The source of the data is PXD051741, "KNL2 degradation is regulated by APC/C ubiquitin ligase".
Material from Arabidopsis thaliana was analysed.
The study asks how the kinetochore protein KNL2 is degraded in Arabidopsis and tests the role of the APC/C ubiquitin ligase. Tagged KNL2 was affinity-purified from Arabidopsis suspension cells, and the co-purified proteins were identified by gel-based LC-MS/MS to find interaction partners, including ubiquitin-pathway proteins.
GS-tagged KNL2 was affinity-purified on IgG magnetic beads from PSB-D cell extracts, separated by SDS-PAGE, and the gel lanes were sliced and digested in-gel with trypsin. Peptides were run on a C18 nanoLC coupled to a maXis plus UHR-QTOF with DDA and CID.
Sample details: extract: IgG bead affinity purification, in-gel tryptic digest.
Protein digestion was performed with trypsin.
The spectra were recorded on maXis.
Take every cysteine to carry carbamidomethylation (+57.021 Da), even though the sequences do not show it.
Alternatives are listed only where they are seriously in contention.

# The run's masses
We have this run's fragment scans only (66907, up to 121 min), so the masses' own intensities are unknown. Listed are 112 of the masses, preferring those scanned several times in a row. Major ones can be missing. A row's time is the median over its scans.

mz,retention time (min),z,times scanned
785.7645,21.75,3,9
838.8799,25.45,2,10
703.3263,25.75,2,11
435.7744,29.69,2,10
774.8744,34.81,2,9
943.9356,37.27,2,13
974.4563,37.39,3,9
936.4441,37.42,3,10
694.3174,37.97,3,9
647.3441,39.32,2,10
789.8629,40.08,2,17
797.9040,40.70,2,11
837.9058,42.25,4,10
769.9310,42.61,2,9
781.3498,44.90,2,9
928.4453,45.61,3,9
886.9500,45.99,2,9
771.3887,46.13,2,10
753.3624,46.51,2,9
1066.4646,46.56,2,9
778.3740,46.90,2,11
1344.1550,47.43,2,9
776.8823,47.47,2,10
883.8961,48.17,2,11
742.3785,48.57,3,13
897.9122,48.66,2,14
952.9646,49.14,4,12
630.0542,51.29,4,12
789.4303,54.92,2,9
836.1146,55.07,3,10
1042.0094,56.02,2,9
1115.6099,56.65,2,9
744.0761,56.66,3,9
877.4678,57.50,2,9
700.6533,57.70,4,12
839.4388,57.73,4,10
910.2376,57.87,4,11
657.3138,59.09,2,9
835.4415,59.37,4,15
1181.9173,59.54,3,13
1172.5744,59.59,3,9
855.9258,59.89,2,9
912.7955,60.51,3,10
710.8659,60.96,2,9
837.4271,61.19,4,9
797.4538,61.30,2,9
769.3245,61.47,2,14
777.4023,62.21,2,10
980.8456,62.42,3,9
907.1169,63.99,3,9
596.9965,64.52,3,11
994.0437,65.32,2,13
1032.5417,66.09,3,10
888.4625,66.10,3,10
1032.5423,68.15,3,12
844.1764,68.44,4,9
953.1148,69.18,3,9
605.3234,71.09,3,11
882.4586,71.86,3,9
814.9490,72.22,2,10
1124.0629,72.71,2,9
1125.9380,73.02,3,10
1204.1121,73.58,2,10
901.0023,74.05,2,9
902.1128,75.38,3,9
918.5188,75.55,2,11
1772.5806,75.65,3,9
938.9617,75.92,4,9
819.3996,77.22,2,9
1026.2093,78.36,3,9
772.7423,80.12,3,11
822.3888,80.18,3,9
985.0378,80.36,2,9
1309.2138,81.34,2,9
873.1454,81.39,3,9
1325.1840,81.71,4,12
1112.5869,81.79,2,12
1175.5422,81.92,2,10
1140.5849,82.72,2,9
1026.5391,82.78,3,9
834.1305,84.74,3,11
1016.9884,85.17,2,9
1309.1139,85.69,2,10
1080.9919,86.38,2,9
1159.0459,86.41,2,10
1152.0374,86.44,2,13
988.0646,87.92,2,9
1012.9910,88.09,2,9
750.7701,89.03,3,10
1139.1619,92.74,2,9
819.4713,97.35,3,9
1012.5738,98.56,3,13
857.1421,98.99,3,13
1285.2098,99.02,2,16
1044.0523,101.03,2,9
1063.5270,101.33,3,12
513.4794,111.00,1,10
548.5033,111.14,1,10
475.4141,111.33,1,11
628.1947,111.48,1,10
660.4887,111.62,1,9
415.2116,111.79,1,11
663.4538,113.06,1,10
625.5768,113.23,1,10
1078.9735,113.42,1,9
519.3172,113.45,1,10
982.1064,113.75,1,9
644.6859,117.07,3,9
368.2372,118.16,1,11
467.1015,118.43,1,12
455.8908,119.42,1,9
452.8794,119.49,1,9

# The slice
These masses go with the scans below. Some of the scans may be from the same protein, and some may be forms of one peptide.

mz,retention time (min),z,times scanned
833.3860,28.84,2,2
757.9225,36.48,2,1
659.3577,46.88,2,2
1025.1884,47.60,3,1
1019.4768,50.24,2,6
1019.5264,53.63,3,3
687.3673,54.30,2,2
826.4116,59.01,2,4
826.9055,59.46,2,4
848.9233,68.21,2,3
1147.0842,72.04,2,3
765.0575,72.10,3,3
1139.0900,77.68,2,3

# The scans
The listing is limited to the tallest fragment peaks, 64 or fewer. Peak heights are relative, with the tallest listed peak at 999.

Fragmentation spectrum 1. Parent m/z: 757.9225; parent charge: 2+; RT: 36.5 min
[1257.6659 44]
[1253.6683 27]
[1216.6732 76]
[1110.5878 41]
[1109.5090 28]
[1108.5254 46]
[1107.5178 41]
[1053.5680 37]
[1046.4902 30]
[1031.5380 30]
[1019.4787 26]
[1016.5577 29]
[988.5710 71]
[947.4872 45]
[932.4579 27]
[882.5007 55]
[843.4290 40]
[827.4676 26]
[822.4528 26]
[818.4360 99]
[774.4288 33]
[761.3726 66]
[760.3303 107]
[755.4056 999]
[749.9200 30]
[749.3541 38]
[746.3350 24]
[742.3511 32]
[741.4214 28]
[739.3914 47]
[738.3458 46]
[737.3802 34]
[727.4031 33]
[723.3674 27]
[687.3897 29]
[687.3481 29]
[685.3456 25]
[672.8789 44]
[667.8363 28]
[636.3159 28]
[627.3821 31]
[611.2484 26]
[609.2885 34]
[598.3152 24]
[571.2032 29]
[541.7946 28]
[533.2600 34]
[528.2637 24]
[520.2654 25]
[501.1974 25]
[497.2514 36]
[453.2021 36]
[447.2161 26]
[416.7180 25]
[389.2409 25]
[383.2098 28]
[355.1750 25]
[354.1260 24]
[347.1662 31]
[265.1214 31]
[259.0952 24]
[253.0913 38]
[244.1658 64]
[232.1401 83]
Best match: unidentified

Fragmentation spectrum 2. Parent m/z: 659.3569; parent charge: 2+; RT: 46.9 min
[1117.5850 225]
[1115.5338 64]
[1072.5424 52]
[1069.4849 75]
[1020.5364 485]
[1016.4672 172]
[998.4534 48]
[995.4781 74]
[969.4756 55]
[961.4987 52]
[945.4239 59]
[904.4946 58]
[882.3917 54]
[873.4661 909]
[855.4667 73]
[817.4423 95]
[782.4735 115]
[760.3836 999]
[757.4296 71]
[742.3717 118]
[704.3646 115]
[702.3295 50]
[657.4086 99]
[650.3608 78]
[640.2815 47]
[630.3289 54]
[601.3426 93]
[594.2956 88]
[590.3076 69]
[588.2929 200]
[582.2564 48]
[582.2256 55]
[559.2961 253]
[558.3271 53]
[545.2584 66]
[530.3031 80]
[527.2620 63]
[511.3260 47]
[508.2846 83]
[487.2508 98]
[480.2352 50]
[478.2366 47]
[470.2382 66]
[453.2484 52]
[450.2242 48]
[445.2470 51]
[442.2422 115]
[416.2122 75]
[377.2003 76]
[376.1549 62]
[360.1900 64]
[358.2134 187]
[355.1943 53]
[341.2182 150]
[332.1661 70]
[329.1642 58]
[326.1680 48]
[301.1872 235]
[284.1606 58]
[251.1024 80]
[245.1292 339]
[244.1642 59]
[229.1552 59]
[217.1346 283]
Best match: SLPFITATADGPK
Probability correct: 0.99
Source protein: Heat shock 70 kDa protein 7, chloroplastic (HSP70-7, Q9LTX9) (or a close relative)
Matched peaks:
[1117.5850 225] (y11)
[1115.5338 64] (?)
[1072.5424 52] (?)
[1069.4849 75] (?)
[1020.5364 485] (y10)
[1016.4672 172] (?)
[998.4534 48] (?)
[995.4781 74] (?)
[969.4756 55] (?)
[961.4987 52] (?)
[945.4239 59] (?)
[904.4946 58] (?)
[882.3917 54] (?)
[873.4661 909] (y9)
[855.4667 73] (y9-H2O)
[817.4423 95] (?)
[782.4735 115] (?)
[760.3836 999] (y8)
[757.4296 71] (?)
[742.3717 118] (y8-H2O)
[704.3646 115] (?)
[702.3295 50] (?)
[657.4086 99] (?)
[650.3608 78] (?)
[640.2815 47] (?)
[630.3289 54] (?)
[601.3426 93] (?)
[594.2956 88] (?)
[590.3076 69] (?)
[588.2929 200] (y6)
[582.2564 48] (?)
[582.2256 55] (?)
[559.2961 253] (y11++)
[558.3271 53] (b5)
[545.2584 66] (?)
[530.3031 80] (?)
[527.2620 63] (?)
[511.3260 47] (?)
[508.2846 83] (?)
[487.2508 98] (y5)
[480.2352 50] (?)
[478.2366 47] (?)
[470.2382 66] (?)
[453.2484 52] (?)
[450.2242 48] (?)
[445.2470 51] (b4)
[442.2422 115] (?)
[416.2122 75] (y4)
[377.2003 76] (?)
[376.1549 62] (?)
[360.1900 64] (?)
[358.2134 187] (LPF internal)
[355.1943 53] (?)
[341.2182 150] (?)
[332.1661 70] (?)
[329.1642 58] (?)
[326.1680 48] (?)
[301.1872 235] (y3)
[284.1606 58] (y3-NH3)
[251.1024 80] (?)
[245.1292 339] (PF internal)
[244.1642 59] (y2)
[229.1552 59] (?)
[217.1346 283] (PF-CO internal)

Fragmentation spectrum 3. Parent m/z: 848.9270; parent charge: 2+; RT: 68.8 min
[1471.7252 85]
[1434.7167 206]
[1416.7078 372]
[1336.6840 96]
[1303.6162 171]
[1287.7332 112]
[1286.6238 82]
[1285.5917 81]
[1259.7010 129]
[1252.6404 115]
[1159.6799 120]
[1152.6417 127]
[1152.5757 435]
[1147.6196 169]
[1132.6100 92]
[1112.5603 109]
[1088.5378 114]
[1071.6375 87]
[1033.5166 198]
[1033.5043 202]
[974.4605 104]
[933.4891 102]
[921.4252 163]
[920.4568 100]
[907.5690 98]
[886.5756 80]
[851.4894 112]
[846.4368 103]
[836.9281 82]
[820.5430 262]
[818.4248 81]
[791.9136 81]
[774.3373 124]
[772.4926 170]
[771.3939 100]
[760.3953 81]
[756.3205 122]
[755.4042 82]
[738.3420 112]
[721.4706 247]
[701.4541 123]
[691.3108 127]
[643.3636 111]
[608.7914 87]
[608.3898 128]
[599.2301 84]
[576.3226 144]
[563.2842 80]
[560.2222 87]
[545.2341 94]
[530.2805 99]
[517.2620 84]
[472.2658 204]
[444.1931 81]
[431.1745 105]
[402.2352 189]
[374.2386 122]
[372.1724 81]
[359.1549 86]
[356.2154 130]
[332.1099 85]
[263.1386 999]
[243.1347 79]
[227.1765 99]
Best match: IELSSLTQTNM[+15.9949]SLPF
Probability correct: 0.75
Other candidates: something unlisted, 0.25
Source protein: Heat shock 70 kDa protein 7, chloroplastic (HSP70-7, Q9LTX9) (or a close relative), if the peptide is right
Matched peaks:
[1471.7252 85] (?)
[1434.7167 206] (b13)
[1416.7078 372] (b13-H2O)
[1336.6840 96] (?)
[1303.6162 171] (b12-H2O)
[1287.7332 112] (?)
[1286.6238 82] (?)
[1285.5917 81] (?)
[1259.7010 129] (?)
[1252.6404 115] (?)
[1159.6799 120] (?)
[1152.6417 127] (?)
[1152.5757 435] (?)
[1147.6196 169] (?)
[1132.6100 92] (?)
[1112.5603 109] (?)
[1088.5378 114] (?)
[1071.6375 87] (?)
[1033.5166 198] (?)
[1033.5043 202] (?)
[974.4605 104] (?)
[933.4891 102] (?)
[921.4252 163] (?)
[920.4568 100] (?)
[907.5690 98] (?)
[886.5756 80] (?)
[851.4894 112] (?)
[846.4368 103] (?)
[836.9281 82] (?)
[820.5430 262] (?)
[818.4248 81] (?)
[791.9136 81] (?)
[774.3373 124] (?)
[772.4926 170] (?)
[771.3939 100] (?)
[760.3953 81] (?)
[756.3205 122] (?)
[755.4042 82] (?)
[738.3420 112] (?)
[721.4706 247] (?)
[701.4541 123] (?)
[691.3108 127] (?)
[643.3636 111] (b6)
[608.7914 87] (?)
[608.3898 128] (?)
[599.2301 84] (?)
[576.3226 144] (?)
[563.2842 80] (?)
[560.2222 87] (?)
[545.2341 94] (?)
[530.2805 99] (b5)
[517.2620 84] (?)
[472.2658 204] (?)
[444.1931 81] (?)
[431.1745 105] (?)
[402.2352 189] (?)
[374.2386 122] (?)
[372.1724 81] (?)
[359.1549 86] (?)
[356.2154 130] (b3)
[332.1099 85] (?)
[263.1386 999] (y2)
[243.1347 79] (b2)
[227.1765 99] (?)

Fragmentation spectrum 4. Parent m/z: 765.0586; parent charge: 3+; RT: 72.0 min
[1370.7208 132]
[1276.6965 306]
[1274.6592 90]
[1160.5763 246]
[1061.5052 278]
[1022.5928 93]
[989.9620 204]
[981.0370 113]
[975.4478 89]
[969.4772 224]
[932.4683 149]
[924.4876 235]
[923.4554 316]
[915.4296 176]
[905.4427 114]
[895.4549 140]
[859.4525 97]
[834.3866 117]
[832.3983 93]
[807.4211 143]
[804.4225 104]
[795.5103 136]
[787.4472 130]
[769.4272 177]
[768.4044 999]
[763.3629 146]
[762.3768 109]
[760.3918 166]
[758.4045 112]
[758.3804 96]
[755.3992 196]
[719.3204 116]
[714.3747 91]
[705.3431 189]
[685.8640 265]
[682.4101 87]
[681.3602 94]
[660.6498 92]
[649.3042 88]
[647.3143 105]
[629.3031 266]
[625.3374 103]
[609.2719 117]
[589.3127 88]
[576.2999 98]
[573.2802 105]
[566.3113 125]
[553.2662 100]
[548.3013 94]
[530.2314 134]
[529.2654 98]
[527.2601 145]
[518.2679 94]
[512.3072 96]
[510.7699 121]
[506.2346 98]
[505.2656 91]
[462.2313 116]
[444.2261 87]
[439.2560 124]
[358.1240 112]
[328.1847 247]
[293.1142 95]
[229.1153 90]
Best match: TM[+15.9949]LGEVLYPLVEQVEAESAAK
Probability correct: 0.99
Source protein: Polyadenylate-binding protein 2 (PAB2, P42731)
Matched peaks:
[1370.7208 132] (y13)
[1276.6965 306] (?)
[1274.6592 90] (?)
[1160.5763 246] (y11)
[1061.5052 278] (y10)
[1022.5928 93] (?)
[989.9620 204] (?)
[981.0370 113] (?)
[975.4478 89] (?)
[969.4772 224] (?)
[932.4683 149] (y9)
[924.4876 235] (?)
[923.4554 316] (b8)
[915.4296 176] (?)
[905.4427 114] (b8-H2O)
[895.4549 140] (?)
[859.4525 97] (b8-CH4SO)
[834.3866 117] (?)
[832.3983 93] (?)
[807.4211 143] (?)
[804.4225 104] (?)
[795.5103 136] (?)
[787.4472 130] (?)
[769.4272 177] (?)
[768.4044 999] (?)
[763.3629 146] (?)
[762.3768 109] (?)
[760.3918 166] (b7)
[758.4045 112] (?)
[758.3804 96] (?)
[755.3992 196] (?)
[719.3204 116] (?)
[714.3747 91] (?)
[705.3431 189] (y7)
[685.8640 265] (y13++)
[682.4101 87] (?)
[681.3602 94] (?)
[660.6498 92] (?)
[649.3042 88] (?)
[647.3143 105] (b6)
[629.3031 266] (b6-H2O)
[625.3374 103] (?)
[609.2719 117] (?)
[589.3127 88] (?)
[576.2999 98] (y6)
[573.2802 105] (?)
[566.3113 125] (?)
[553.2662 100] (?)
[548.3013 94] (?)
[530.2314 134] (b5-H2O)
[529.2654 98] (?)
[527.2601 145] (?)
[518.2679 94] (?)
[512.3072 96] (?)
[510.7699 121] (?)
[506.2346 98] (?)
[505.2656 91] (y5)
[462.2313 116] (?)
[444.2261 87] (?)
[439.2560 124] (PLVE internal)
[358.1240 112] (?)
[328.1847 247] (?)
[293.1142 95] (?)
[229.1153 90] (?)

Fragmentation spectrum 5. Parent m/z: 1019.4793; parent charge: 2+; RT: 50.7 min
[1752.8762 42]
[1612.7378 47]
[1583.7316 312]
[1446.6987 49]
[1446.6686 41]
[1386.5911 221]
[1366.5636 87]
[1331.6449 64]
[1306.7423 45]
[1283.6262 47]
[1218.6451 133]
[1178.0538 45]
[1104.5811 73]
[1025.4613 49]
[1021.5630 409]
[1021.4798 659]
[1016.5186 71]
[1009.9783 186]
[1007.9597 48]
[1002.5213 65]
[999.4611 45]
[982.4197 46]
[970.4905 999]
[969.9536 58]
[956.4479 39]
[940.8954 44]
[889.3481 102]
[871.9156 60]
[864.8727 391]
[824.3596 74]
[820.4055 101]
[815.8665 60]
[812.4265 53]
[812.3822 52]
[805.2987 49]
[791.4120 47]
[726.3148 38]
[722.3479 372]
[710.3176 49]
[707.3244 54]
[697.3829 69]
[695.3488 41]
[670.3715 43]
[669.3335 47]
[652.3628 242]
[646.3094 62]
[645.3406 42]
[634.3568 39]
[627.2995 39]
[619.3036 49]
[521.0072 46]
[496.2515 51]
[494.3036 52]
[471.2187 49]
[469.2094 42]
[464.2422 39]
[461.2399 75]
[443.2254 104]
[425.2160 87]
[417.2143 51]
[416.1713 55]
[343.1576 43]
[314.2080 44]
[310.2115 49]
Best match: no confident match

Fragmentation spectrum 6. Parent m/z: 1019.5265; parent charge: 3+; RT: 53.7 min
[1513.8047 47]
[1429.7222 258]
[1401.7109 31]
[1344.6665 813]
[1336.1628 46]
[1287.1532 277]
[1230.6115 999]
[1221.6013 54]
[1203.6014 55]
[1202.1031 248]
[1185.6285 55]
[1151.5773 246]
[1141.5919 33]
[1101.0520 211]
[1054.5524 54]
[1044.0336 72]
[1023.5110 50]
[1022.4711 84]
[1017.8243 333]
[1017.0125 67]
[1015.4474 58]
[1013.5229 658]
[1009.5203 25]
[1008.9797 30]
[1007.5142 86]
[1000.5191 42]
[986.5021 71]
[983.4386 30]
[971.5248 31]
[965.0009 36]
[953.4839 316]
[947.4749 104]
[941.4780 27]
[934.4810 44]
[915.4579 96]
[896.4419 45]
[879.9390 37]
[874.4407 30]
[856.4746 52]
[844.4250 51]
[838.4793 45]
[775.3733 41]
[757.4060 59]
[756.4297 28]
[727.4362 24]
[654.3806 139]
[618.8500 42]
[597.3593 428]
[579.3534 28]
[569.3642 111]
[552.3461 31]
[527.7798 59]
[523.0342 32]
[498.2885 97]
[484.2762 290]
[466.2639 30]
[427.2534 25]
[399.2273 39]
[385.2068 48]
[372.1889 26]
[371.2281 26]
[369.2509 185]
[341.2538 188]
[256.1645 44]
Best match: VVGIDLGTTNSAVAAMEGGKPTIVTNAEGQR
Probability correct: 0.99
Source protein: Heat shock 70 kDa protein 7, chloroplastic (HSP70-7, Q9LTX9) (or a close relative)
Matched peaks:
[1513.8047 47] (?)
[1429.7222 258] (y29++)
[1401.7109 31] (?)
[1344.6665 813] (y27++)
[1336.1628 46] (y27-NH3++)
[1287.1532 277] (y26++)
[1230.6115 999] (y25++)
[1221.6013 54] (y25-H2O++)
[1203.6014 55] (?)
[1202.1031 248] (y24++)
[1185.6285 55] (y11)
[1151.5773 246] (y23++)
[1141.5919 33] (b24++)
[1101.0520 211] (y22++)
[1054.5524 54] (?)
[1044.0336 72] (y21++)
[1023.5110 50] (?)
[1022.4711 84] (?)
[1017.8243 333] (?)
[1017.0125 67] (?)
[1015.4474 58] (?)
[1013.5229 658] (prec-H2O+++)
[1009.5203 25] (?)
[1008.9797 30] (?)
[1007.5142 86] (?)
[1000.5191 42] (y20++)
[986.5021 71] (y30+++)
[983.4386 30] (?)
[971.5248 31] (?)
[965.0009 36] (y19++)
[953.4839 316] (b10-NH3)
[947.4749 104] (?)
[941.4780 27] (?)
[934.4810 44] (y28+++)
[915.4579 96] (y18++)
[896.4419 45] (?)
[879.9390 37] (y17++)
[874.4407 30] (y8)
[856.4746 52] (b9)
[844.4250 51] (y16++)
[838.4793 45] (b9-H2O)
[775.3733 41] (y7)
[757.4060 59] (?)
[756.4297 28] (?)
[727.4362 24] (?)
[654.3806 139] (b7)
[618.8500 42] (?)
[597.3593 428] (b6)
[579.3534 28] (b6-H2O)
[569.3642 111] (a6)
[552.3461 31] (?)
[527.7798 59] (?)
[523.0342 32] (?)
[498.2885 97] (?)
[484.2762 290] (b5)
[466.2639 30] (b5-H2O)
[427.2534 25] (?)
[399.2273 39] (?)
[385.2068 48] (VGID internal)
[372.1889 26] (NSAV internal)
[371.2281 26] (?)
[369.2509 185] (b4)
[341.2538 188] (a4)
[256.1645 44] (b3)

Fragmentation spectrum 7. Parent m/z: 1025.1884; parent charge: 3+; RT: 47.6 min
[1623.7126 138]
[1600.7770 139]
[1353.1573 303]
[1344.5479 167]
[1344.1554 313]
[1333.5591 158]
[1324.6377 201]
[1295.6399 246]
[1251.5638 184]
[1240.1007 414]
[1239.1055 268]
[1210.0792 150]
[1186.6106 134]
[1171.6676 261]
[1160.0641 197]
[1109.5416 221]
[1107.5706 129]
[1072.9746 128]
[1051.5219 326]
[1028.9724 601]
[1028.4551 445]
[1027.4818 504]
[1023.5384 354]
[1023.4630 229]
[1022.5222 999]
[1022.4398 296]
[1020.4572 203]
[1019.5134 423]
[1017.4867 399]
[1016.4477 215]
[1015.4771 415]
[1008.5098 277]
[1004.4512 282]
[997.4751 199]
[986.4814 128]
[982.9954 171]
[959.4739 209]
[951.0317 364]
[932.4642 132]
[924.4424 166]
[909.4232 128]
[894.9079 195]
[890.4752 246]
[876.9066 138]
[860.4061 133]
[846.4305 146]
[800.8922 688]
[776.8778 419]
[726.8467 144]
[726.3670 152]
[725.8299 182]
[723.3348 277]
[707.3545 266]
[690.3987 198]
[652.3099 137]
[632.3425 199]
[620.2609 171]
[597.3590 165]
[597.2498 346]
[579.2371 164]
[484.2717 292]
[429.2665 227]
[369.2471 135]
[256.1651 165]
Best match: VVGIDLGTTNSAVAAM[+15.9949]EGGKPTIVTN[+0.9840]AEGQR
Probability correct: 0.35
Other candidates: VVGIDLGTTN[+0.9840]SAVAAM[+15.9949]EGGKPTIVTNAEGQR, 0.10; VVGIDLGTTNSAVAAM[+15.9949]EGGKPTIVTNAEGQ[+0.9840]R, 0.05; something unlisted, 0.50
Source protein: Heat shock 70 kDa protein 7, chloroplastic (HSP70-7, Q9LTX9) (or a close relative), if the peptide is right
Matched peaks for the first candidate:
[1623.7126 138] (?)
[1600.7770 139] (?)
[1353.1573 303] (y27++)
[1344.5479 167] (?)
[1344.1554 313] (y27-H2O++)
[1333.5591 158] (?)
[1324.6377 201] (?)
[1295.6399 246] (y26++)
[1251.5638 184] (?)
[1240.1007 414] (?)
[1239.1055 268] (y25++)
[1210.0792 150] (?)
[1186.6106 134] (y11)
[1171.6676 261] (?)
[1160.0641 197] (y23++)
[1109.5416 221] (y22++)
[1107.5706 129] (?)
[1072.9746 128] (?)
[1051.5219 326] (?)
[1028.9724 601] (?)
[1028.4551 445] (?)
[1027.4818 504] (?)
[1023.5384 354] (?)
[1023.4630 229] (?)
[1022.5222 999] (?)
[1022.4398 296] (?)
[1020.4572 203] (?)
[1019.5134 423] (prec-NH3+++)
[1017.4867 399] (?)
[1016.4477 215] (?)
[1015.4771 415] (?)
[1008.5098 277] (?)
[1004.4512 282] (?)
[997.4751 199] (?)
[986.4814 128] (?)
[982.9954 171] (?)
[959.4739 209] (?)
[951.0317 364] (?)
[932.4642 132] (?)
[924.4424 166] (?)
[909.4232 128] (?)
[894.9079 195] (?)
[890.4752 246] (?)
[876.9066 138] (?)
[860.4061 133] (?)
[846.4305 146] (?)
[800.8922 688] (?)
[776.8778 419] (?)
[726.8467 144] (?)
[726.3670 152] (?)
[725.8299 182] (?)
[723.3348 277] (?)
[707.3545 266] (?)
[690.3987 198] (?)
[652.3099 137] (?)
[632.3425 199] (?)
[620.2609 171] (?)
[597.3590 165] (b6)
[597.2498 346] (?)
[579.2371 164] (?)
[484.2717 292] (b5)
[429.2665 227] (?)
[369.2471 135] (b4)
[256.1651 165] (b3)

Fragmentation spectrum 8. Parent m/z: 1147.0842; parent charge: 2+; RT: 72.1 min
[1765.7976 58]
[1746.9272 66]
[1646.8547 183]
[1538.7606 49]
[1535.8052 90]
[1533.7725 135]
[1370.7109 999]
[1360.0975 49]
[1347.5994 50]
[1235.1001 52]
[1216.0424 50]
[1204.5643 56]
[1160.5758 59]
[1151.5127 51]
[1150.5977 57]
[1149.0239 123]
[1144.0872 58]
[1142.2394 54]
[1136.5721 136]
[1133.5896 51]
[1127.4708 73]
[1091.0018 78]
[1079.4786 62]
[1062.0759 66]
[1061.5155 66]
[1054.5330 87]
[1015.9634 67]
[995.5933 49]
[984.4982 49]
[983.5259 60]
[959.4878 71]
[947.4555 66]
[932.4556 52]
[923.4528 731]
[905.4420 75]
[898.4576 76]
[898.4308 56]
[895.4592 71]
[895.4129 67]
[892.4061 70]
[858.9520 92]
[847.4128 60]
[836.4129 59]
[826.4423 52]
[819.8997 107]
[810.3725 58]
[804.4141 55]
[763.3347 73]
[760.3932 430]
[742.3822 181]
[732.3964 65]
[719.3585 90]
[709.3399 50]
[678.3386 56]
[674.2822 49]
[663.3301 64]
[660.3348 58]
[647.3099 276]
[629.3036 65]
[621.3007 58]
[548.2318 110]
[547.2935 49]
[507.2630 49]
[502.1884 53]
Same neutral mass as scan 4, in a different charge state and at about the same time. The peaks in common include that scan's b6, b7, b8, y9, y10, y11 and y13.
Best match: TM[+15.9949]LGEVLYPLVEQVEAESAAK
Probability correct: 0.90
Source protein: Polyadenylate-binding protein 2 (PAB2, P42731)
Matched peaks:
[1765.7976 58] (?)
[1746.9272 66] (?)
[1646.8547 183] (y15)
[1538.7606 49] (?)
[1535.8052 90] (?)
[1533.7725 135] (y14)
[1370.7109 999] (y13)
[1360.0975 49] (?)
[1347.5994 50] (?)
[1235.1001 52] (?)
[1216.0424 50] (?)
[1204.5643 56] (?)
[1160.5758 59] (y11)
[1151.5127 51] (?)
[1150.5977 57] (?)
[1149.0239 123] (?)
[1144.0872 58] (?)
[1142.2394 54] (?)
[1136.5721 136] (?)
[1133.5896 51] (b10)
[1127.4708 73] (?)
[1091.0018 78] (?)
[1079.4786 62] (?)
[1062.0759 66] (?)
[1061.5155 66] (y10)
[1054.5330 87] (?)
[1015.9634 67] (?)
[995.5933 49] (?)
[984.4982 49] (?)
[983.5259 60] (?)
[959.4878 71] (?)
[947.4555 66] (?)
[932.4556 52] (y9)
[923.4528 731] (b8)
[905.4420 75] (b8-H2O)
[898.4576 76] (?)
[898.4308 56] (?)
[895.4592 71] (a8)
[895.4129 67] (?)
[892.4061 70] (?)
[858.9520 92] (?)
[847.4128 60] (?)
[836.4129 59] (?)
[826.4423 52] (?)
[819.8997 107] (?)
[810.3725 58] (?)
[804.4141 55] (y8)
[763.3347 73] (?)
[760.3932 430] (b7)
[742.3822 181] (b7-H2O)
[732.3964 65] (a7)
[719.3585 90] (?)
[709.3399 50] (?)
[678.3386 56] (?)
[674.2822 49] (?)
[663.3301 64] (?)
[660.3348 58] (?)
[647.3099 276] (b6)
[629.3036 65] (b6-H2O)
[621.3007 58] (?)
[548.2318 110] (b5)
[547.2935 49] (?)
[507.2630 49] (?)
[502.1884 53] (?)

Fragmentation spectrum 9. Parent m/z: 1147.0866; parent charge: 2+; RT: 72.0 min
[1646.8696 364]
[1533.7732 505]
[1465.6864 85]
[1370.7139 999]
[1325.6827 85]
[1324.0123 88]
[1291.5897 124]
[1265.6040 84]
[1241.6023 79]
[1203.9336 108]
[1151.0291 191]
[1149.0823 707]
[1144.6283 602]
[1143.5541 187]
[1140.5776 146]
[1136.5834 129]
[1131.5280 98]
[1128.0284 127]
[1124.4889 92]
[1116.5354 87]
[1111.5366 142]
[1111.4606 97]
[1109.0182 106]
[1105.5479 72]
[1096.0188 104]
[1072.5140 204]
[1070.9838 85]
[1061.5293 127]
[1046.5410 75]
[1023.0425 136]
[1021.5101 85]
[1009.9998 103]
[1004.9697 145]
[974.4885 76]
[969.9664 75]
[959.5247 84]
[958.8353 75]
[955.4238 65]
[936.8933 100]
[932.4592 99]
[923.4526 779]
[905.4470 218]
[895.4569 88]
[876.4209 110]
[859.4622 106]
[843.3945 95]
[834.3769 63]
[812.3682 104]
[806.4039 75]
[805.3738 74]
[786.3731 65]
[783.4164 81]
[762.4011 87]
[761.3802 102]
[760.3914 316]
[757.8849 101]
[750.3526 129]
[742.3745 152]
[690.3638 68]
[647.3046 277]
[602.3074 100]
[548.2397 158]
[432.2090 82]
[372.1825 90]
Same neutral mass as scan 4, in a different charge state and at about the same time. The peaks in common include that scan's b6, b7, b8, y9 and y13.
Best match: TM[+15.9949]LGEVLYPLVEQVEAESAAK
Probability correct: 0.90
Source protein: Polyadenylate-binding protein 2 (PAB2, P42731)
Matched peaks:
[1646.8696 364] (y15)
[1533.7732 505] (y14)
[1465.6864 85] (?)
[1370.7139 999] (y13)
[1325.6827 85] (?)
[1324.0123 88] (?)
[1291.5897 124] (?)
[1265.6040 84] (?)
[1241.6023 79] (?)
[1203.9336 108] (?)
[1151.0291 191] (?)
[1149.0823 707] (?)
[1144.6283 602] (?)
[1143.5541 187] (y11-NH3)
[1140.5776 146] (?)
[1136.5834 129] (?)
[1131.5280 98] (?)
[1128.0284 127] (?)
[1124.4889 92] (?)
[1116.5354 87] (?)
[1111.5366 142] (?)
[1111.4606 97] (?)
[1109.0182 106] (?)
[1105.5479 72] (?)
[1096.0188 104] (?)
[1072.5140 204] (?)
[1070.9838 85] (?)
[1061.5293 127] (?)
[1046.5410 75] (?)
[1023.0425 136] (y19++)
[1021.5101 85] (?)
[1009.9998 103] (?)
[1004.9697 145] (?)
[974.4885 76] (?)
[969.9664 75] (?)
[959.5247 84] (?)
[958.8353 75] (?)
[955.4238 65] (?)
[936.8933 100] (?)
[932.4592 99] (y9)
[923.4526 779] (b8)
[905.4470 218] (b8-H2O)
[895.4569 88] (a8)
[876.4209 110] (?)
[859.4622 106] (?)
[843.3945 95] (?)
[834.3769 63] (?)
[812.3682 104] (?)
[806.4039 75] (?)
[805.3738 74] (?)
[786.3731 65] (?)
[783.4164 81] (?)
[762.4011 87] (?)
[761.3802 102] (?)
[760.3914 316] (b7)
[757.8849 101] (?)
[750.3526 129] (?)
[742.3745 152] (b7-H2O)
[690.3638 68] (?)
[647.3046 277] (b6)
[602.3074 100] (?)
[548.2397 158] (b5)
[432.2090 82] (?)
[372.1825 90] (?)

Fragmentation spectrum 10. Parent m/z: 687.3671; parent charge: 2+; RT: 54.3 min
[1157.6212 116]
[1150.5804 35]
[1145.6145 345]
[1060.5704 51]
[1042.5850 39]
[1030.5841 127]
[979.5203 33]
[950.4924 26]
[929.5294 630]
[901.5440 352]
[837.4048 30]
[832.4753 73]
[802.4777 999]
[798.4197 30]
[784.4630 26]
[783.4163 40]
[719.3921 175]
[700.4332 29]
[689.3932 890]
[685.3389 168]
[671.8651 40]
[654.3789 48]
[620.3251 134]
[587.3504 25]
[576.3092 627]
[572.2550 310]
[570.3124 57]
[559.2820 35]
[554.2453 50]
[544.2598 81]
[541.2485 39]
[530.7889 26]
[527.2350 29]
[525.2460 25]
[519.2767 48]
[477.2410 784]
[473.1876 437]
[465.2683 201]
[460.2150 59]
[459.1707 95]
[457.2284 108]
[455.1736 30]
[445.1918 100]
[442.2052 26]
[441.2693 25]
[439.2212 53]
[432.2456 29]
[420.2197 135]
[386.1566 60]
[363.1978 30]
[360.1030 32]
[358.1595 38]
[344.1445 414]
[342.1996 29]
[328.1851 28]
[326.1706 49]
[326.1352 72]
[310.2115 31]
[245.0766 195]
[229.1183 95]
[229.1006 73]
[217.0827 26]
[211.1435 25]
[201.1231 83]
Best match: DIDEVILVGGSTR
Probability correct: 0.99
Source protein: Heat shock 70 kDa protein 7, chloroplastic (HSP70-7, Q9LTX9) (or a close relative)
Matched peaks:
[1157.6212 116] (?)
[1150.5804 35] (?)
[1145.6145 345] (y11)
[1060.5704 51] (?)
[1042.5850 39] (?)
[1030.5841 127] (y10)
[979.5203 33] (?)
[950.4924 26] (?)
[929.5294 630] (?)
[901.5440 352] (y9)
[837.4048 30] (?)
[832.4753 73] (?)
[802.4777 999] (y8)
[798.4197 30] (b7)
[784.4630 26] (y8-H2O)
[783.4163 40] (?)
[719.3921 175] (?)
[700.4332 29] (?)
[689.3932 890] (y7)
[685.3389 168] (b6)
[671.8651 40] (?)
[654.3789 48] (?)
[620.3251 134] (?)
[587.3504 25] (?)
[576.3092 627] (y6)
[572.2550 310] (b5)
[570.3124 57] (?)
[559.2820 35] (y6-NH3)
[554.2453 50] (b5-H2O)
[544.2598 81] (a5)
[541.2485 39] (?)
[530.7889 26] (?)
[527.2350 29] (?)
[525.2460 25] (?)
[519.2767 48] (?)
[477.2410 784] (y5)
[473.1876 437] (b4)
[465.2683 201] (?)
[460.2150 59] (y5-NH3)
[459.1707 95] (?)
[457.2284 108] (IDEV internal)
[455.1736 30] (b4-H2O)
[445.1918 100] (a4)
[442.2052 26] (?)
[441.2693 25] (?)
[439.2212 53] (?)
[432.2456 29] (?)
[420.2197 135] (y4)
[386.1566 60] (?)
[363.1978 30] (y3)
[360.1030 32] (?)
[358.1595 38] (IDE internal)
[344.1445 414] (b3)
[342.1996 29] (EVI internal)
[328.1851 28] (?)
[326.1706 49] (?)
[326.1352 72] (b3-H2O)
[310.2115 31] (?)
[245.0766 195] (DE internal)
[229.1183 95] (b2)
[229.1006 73] (?)
[217.0827 26] (DE-CO internal)
[211.1435 25] (?)
[201.1231 83] (a2)

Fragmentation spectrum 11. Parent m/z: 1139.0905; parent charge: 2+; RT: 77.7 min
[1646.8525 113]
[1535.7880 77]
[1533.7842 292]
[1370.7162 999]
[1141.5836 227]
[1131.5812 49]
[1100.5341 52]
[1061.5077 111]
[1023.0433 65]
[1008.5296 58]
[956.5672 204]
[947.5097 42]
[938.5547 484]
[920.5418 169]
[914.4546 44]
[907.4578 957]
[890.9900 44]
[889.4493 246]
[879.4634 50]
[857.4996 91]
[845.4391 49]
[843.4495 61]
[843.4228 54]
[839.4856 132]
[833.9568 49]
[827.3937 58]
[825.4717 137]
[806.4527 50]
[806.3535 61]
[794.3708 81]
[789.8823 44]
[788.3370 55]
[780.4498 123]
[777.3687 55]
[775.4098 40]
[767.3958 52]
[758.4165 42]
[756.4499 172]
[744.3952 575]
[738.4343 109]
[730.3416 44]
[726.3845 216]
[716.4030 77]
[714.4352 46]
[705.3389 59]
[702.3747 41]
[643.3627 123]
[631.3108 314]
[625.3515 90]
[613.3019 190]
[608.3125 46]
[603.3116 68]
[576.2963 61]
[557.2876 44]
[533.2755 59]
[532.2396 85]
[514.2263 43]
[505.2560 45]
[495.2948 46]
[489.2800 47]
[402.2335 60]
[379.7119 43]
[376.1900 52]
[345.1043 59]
Compared with scan 8, the neutral mass is about 15.99 Da lighter. Recurring here: scan 8's y10, y13, y14 and y15. Moved by the same mass: that scan's b5 to 532.24, b6 to 631.31, b7 to 744.40, b8 to 907.46.
Best match: TMLGEVLYPLVEQVEAESAAK
Probability correct: 0.90
Source protein: Polyadenylate-binding protein 2 (PAB2, P42731)
Matched peaks:
[1646.8525 113] (y15)
[1535.7880 77] (?)
[1533.7842 292] (y14)
[1370.7162 999] (y13)
[1141.5836 227] (?)
[1131.5812 49] (?)
[1100.5341 52] (?)
[1061.5077 111] (y10)
[1023.0433 65] (y19++)
[1008.5296 58] (?)
[956.5672 204] (?)
[947.5097 42] (?)
[938.5547 484] (?)
[920.5418 169] (?)
[914.4546 44] (y9-H2O)
[907.4578 957] (b8)
[890.9900 44] (?)
[889.4493 246] (b8-H2O)
[879.4634 50] (a8)
[857.4996 91] (?)
[845.4391 49] (?)
[843.4495 61] (?)
[843.4228 54] (?)
[839.4856 132] (?)
[833.9568 49] (?)
[827.3937 58] (?)
[825.4717 137] (?)
[806.4527 50] (?)
[806.3535 61] (?)
[794.3708 81] (?)
[789.8823 44] (?)
[788.3370 55] (?)
[780.4498 123] (?)
[777.3687 55] (?)
[775.4098 40] (?)
[767.3958 52] (y14++)
[758.4165 42] (?)
[756.4499 172] (?)
[744.3952 575] (b7)
[738.4343 109] (?)
[730.3416 44] (?)
[726.3845 216] (b7-H2O)
[716.4030 77] (a7)
[714.4352 46] (?)
[705.3389 59] (y7)
[702.3747 41] (?)
[643.3627 123] (?)
[631.3108 314] (b6)
[625.3515 90] (?)
[613.3019 190] (b6-H2O)
[608.3125 46] (?)
[603.3116 68] (a6)
[576.2963 61] (y6)
[557.2876 44] (?)
[533.2755 59] (?)
[532.2396 85] (b5)
[514.2263 43] (b5-H2O)
[505.2560 45] (y5)
[495.2948 46] (?)
[489.2800 47] (?)
[402.2335 60] (?)
[379.7119 43] (?)
[376.1900 52] (?)
[345.1043 59] (?)

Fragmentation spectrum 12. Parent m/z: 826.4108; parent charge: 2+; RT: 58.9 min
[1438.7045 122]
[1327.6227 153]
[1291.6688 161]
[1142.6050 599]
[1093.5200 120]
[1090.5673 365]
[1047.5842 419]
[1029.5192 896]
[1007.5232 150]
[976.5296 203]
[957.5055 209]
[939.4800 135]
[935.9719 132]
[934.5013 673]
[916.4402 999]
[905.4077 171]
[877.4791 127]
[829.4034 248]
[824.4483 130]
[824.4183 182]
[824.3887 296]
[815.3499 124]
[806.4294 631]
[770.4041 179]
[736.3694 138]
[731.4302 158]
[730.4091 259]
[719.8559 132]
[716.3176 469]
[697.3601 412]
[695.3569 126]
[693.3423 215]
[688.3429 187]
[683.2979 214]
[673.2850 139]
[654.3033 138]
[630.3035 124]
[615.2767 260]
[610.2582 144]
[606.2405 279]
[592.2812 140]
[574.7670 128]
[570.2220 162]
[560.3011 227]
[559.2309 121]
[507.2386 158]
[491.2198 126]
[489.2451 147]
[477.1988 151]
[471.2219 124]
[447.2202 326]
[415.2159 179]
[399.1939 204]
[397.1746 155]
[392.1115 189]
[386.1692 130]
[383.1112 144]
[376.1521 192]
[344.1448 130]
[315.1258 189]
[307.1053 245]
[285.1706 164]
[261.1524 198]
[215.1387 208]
Best match: FDIDANGILSVSASDK
Probability correct: 0.90
Source protein: Heat shock 70 kDa protein 7, chloroplastic (HSP70-7, Q9LTX9)
Matched peaks:
[1438.7045 122] (?)
[1327.6227 153] (?)
[1291.6688 161] (?)
[1142.6050 599] (?)
[1093.5200 120] (?)
[1090.5673 365] (y11)
[1047.5842 419] (?)
[1029.5192 896] (?)
[1007.5232 150] (?)
[976.5296 203] (y10)
[957.5055 209] (?)
[939.4800 135] (?)
[935.9719 132] (?)
[934.5013 673] (?)
[916.4402 999] (?)
[905.4077 171] (?)
[877.4791 127] (?)
[829.4034 248] (?)
[824.4483 130] (?)
[824.4183 182] (?)
[824.3887 296] (?)
[815.3499 124] (?)
[806.4294 631] (y8)
[770.4041 179] (?)
[736.3694 138] (?)
[731.4302 158] (?)
[730.4091 259] (?)
[719.8559 132] (?)
[716.3176 469] (?)
[697.3601 412] (?)
[695.3569 126] (y14++)
[693.3423 215] (y7)
[688.3429 187] (?)
[683.2979 214] (?)
[673.2850 139] (?)
[654.3033 138] (?)
[630.3035 124] (y13-NH3++)
[615.2767 260] (?)
[610.2582 144] (?)
[606.2405 279] (?)
[592.2812 140] (?)
[574.7670 128] (?)
[570.2220 162] (?)
[560.3011 227] (?)
[559.2309 121] (?)
[507.2386 158] (y5)
[491.2198 126] (b4)
[489.2451 147] (?)
[477.1988 151] (?)
[471.2219 124] (?)
[447.2202 326] (?)
[415.2159 179] (?)
[399.1939 204] (?)
[397.1746 155] (?)
[392.1115 189] (?)
[386.1692 130] (?)
[383.1112 144] (?)
[376.1521 192] (?)
[344.1448 130] (?)
[315.1258 189] (?)
[307.1053 245] (?)
[285.1706 164] (?)
[261.1524 198] (?)
[215.1387 208] (?)

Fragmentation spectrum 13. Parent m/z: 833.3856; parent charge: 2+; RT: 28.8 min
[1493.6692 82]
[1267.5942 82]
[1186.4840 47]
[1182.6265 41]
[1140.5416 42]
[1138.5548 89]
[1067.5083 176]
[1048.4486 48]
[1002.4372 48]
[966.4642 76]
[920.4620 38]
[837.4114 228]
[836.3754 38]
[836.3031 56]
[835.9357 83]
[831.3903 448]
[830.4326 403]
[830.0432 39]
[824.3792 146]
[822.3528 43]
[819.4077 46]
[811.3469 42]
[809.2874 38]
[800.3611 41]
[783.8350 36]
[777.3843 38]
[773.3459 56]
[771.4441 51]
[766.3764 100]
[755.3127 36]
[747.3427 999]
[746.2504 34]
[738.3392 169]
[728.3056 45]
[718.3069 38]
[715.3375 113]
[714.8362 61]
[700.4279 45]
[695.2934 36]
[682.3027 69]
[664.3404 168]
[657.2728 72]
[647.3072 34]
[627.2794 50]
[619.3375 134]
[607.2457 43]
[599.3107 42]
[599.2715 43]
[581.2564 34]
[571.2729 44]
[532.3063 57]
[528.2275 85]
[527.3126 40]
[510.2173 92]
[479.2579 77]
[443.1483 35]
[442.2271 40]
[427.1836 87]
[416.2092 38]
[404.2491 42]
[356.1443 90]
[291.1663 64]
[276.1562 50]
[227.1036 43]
Best match: ATPEEATEAM[+15.9949]SQLSGK
Probability correct: 0.99
Source protein: Polyadenylate-binding protein 2 (PAB2, P42731)
Matched peaks:
[1493.6692 82] (y14)
[1267.5942 82] (y12)
[1186.4840 47] (?)
[1182.6265 41] (?)
[1140.5416 42] (?)
[1138.5548 89] (y11)
[1067.5083 176] (y10)
[1048.4486 48] (?)
[1002.4372 48] (?)
[966.4642 76] (y9)
[920.4620 38] (?)
[837.4114 228] (y8)
[836.3754 38] (?)
[836.3031 56] (?)
[835.9357 83] (?)
[831.3903 448] (?)
[830.4326 403] (?)
[830.0432 39] (?)
[824.3792 146] (prec-H2O++)
[822.3528 43] (?)
[819.4077 46] (y8-H2O)
[811.3469 42] (b8-H2O)
[809.2874 38] (?)
[800.3611 41] (?)
[783.8350 36] (?)
[777.3843 38] (?)
[773.3459 56] (?)
[771.4441 51] (?)
[766.3764 100] (y7)
[755.3127 36] (?)
[747.3427 999] (y14++)
[746.2504 34] (?)
[738.3392 169] (y14-H2O++)
[728.3056 45] (?)
[718.3069 38] (?)
[715.3375 113] (?)
[714.8362 61] (?)
[700.4279 45] (?)
[695.2934 36] (?)
[682.3027 69] (b7-H2O)
[664.3404 168] (?)
[657.2728 72] (PEEATE internal)
[647.3072 34] (?)
[627.2794 50] (?)
[619.3375 134] (y6)
[607.2457 43] (?)
[599.3107 42] (?)
[599.2715 43] (b6)
[581.2564 34] (b6-H2O)
[571.2729 44] (a6)
[532.3063 57] (y5)
[528.2275 85] (b5)
[527.3126 40] (?)
[510.2173 92] (b5-H2O)
[479.2579 77] (?)
[443.1483 35] (?)
[442.2271 40] (?)
[427.1836 87] (PEEA internal)
[416.2092 38] (?)
[404.2491 42] (y4)
[356.1443 90] (PEE internal)
[291.1663 64] (y3)
[276.1562 50] (?)
[227.1036 43] (PE internal)

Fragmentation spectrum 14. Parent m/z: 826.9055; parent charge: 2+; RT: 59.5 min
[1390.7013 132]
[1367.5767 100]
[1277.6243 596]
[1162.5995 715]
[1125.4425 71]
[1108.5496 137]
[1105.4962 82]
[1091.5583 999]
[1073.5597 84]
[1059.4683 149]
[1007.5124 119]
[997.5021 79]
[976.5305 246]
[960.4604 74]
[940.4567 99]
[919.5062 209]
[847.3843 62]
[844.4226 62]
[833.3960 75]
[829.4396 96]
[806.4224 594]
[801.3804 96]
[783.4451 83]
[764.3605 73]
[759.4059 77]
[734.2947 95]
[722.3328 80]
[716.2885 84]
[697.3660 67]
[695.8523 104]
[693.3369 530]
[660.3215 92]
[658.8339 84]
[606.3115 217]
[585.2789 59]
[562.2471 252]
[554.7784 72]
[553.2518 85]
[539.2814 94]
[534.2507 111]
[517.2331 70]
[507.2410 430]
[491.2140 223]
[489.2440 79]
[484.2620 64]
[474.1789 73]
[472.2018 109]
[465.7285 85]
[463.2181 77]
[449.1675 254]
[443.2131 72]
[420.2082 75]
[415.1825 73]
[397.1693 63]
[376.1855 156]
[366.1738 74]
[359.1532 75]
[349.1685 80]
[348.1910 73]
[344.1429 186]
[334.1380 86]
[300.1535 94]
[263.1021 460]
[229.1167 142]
Against scan 12, this peptide measures about 0.99 Da heavier. Shared peaks include that scan's b4, y5, y7, y8 and y10. Moved by the same mass, divided by the ion's charge: scan 12's y11 to 1091.56, y14++ to 695.85.
Best match: FDIDAN[+0.9840]GILSVSASDK
Probability correct: 0.99
Source protein: Heat shock 70 kDa protein 7, chloroplastic (HSP70-7, Q9LTX9)
Matched peaks:
[1390.7013 132] (y14)
[1367.5767 100] (?)
[1277.6243 596] (y13)
[1162.5995 715] (y12)
[1125.4425 71] (?)
[1108.5496 137] (?)
[1105.4962 82] (?)
[1091.5583 999] (y11)
[1073.5597 84] (y11-H2O)
[1059.4683 149] (?)
[1007.5124 119] (?)
[997.5021 79] (?)
[976.5305 246] (y10)
[960.4604 74] (b9)
[940.4567 99] (?)
[919.5062 209] (y9)
[847.3843 62] (b8)
[844.4226 62] (?)
[833.3960 75] (?)
[829.4396 96] (?)
[806.4224 594] (y8)
[801.3804 96] (?)
[783.4451 83] (?)
[764.3605 73] (?)
[759.4059 77] (?)
[734.2947 95] (b7)
[722.3328 80] (?)
[716.2885 84] (b7-H2O)
[697.3660 67] (?)
[695.8523 104] (y14++)
[693.3369 530] (y7)
[660.3215 92] (?)
[658.8339 84] (?)
[606.3115 217] (y6)
[585.2789 59] (?)
[562.2471 252] (b5)
[554.7784 72] (?)
[553.2518 85] (?)
[539.2814 94] (?)
[534.2507 111] (a5)
[517.2331 70] (?)
[507.2410 430] (y5)
[491.2140 223] (b4)
[489.2440 79] (?)
[484.2620 64] (?)
[474.1789 73] (?)
[472.2018 109] (?)
[465.7285 85] (?)
[463.2181 77] (a4)
[449.1675 254] (?)
[443.2131 72] (?)
[420.2082 75] (y4)
[415.1825 73] (DIDA internal)
[397.1693 63] (?)
[376.1855 156] (b3)
[366.1738 74] (?)
[359.1532 75] (?)
[349.1685 80] (y3)
[348.1910 73] (a3)
[344.1429 186] (DID internal)
[334.1380 86] (?)
[300.1535 94] (IDA internal)
[263.1021 460] (b2)
[229.1167 142] (DI internal)

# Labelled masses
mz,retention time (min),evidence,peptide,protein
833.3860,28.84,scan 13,ATPEEATEAM[+15.9949]SQLSGK,PAB2
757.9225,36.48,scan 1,no label,-
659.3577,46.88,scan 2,SLPFITATADGPK,HSP70-7 (or a close relative)
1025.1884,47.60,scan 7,VVGIDLGTTNSAVAAM[+15.9949]EGGKPTIVTN[+0.9840]AEGQR (only a guess),"HSP70-7 (or a close relative), if the peptide is right"
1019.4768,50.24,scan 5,no label,-
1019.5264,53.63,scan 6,VVGIDLGTTNSAVAAMEGGKPTIVTNAEGQR,HSP70-7 (or a close relative)
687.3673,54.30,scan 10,DIDEVILVGGSTR,HSP70-7 (or a close relative)
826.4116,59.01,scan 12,FDIDANGILSVSASDK,HSP70-7
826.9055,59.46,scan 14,FDIDAN[+0.9840]GILSVSASDK,HSP70-7
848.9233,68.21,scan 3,IELSSLTQTNM[+15.9949]SLPF (uncertain),"HSP70-7 (or a close relative), if the peptide is right"
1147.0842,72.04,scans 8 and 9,TM[+15.9949]LGEVLYPLVEQVEAESAAK,PAB2
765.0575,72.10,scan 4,TM[+15.9949]LGEVLYPLVEQVEAESAAK,PAB2
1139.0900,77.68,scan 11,TMLGEVLYPLVEQVEAESAAK,PAB2

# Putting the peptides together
- Scans 2, 6, 10, 12 and 14: 4 peptides of Heat shock 70 kDa protein 7, chloroplastic (HSP70-7, Q9LTX9). These scans cover residues 80-110, 353-365, 404-416 and 547-562 of its 718 residues. 3 of the peptides could also come from a close relative. Scans 3 and 7 may belong here too.
- Scans 4, 8, 9, 11 and 13: 2 peptides of Polyadenylate-binding protein 2 (PAB2, P42731). These scans cover residues 366-381 and 557-577 of its 629 residues.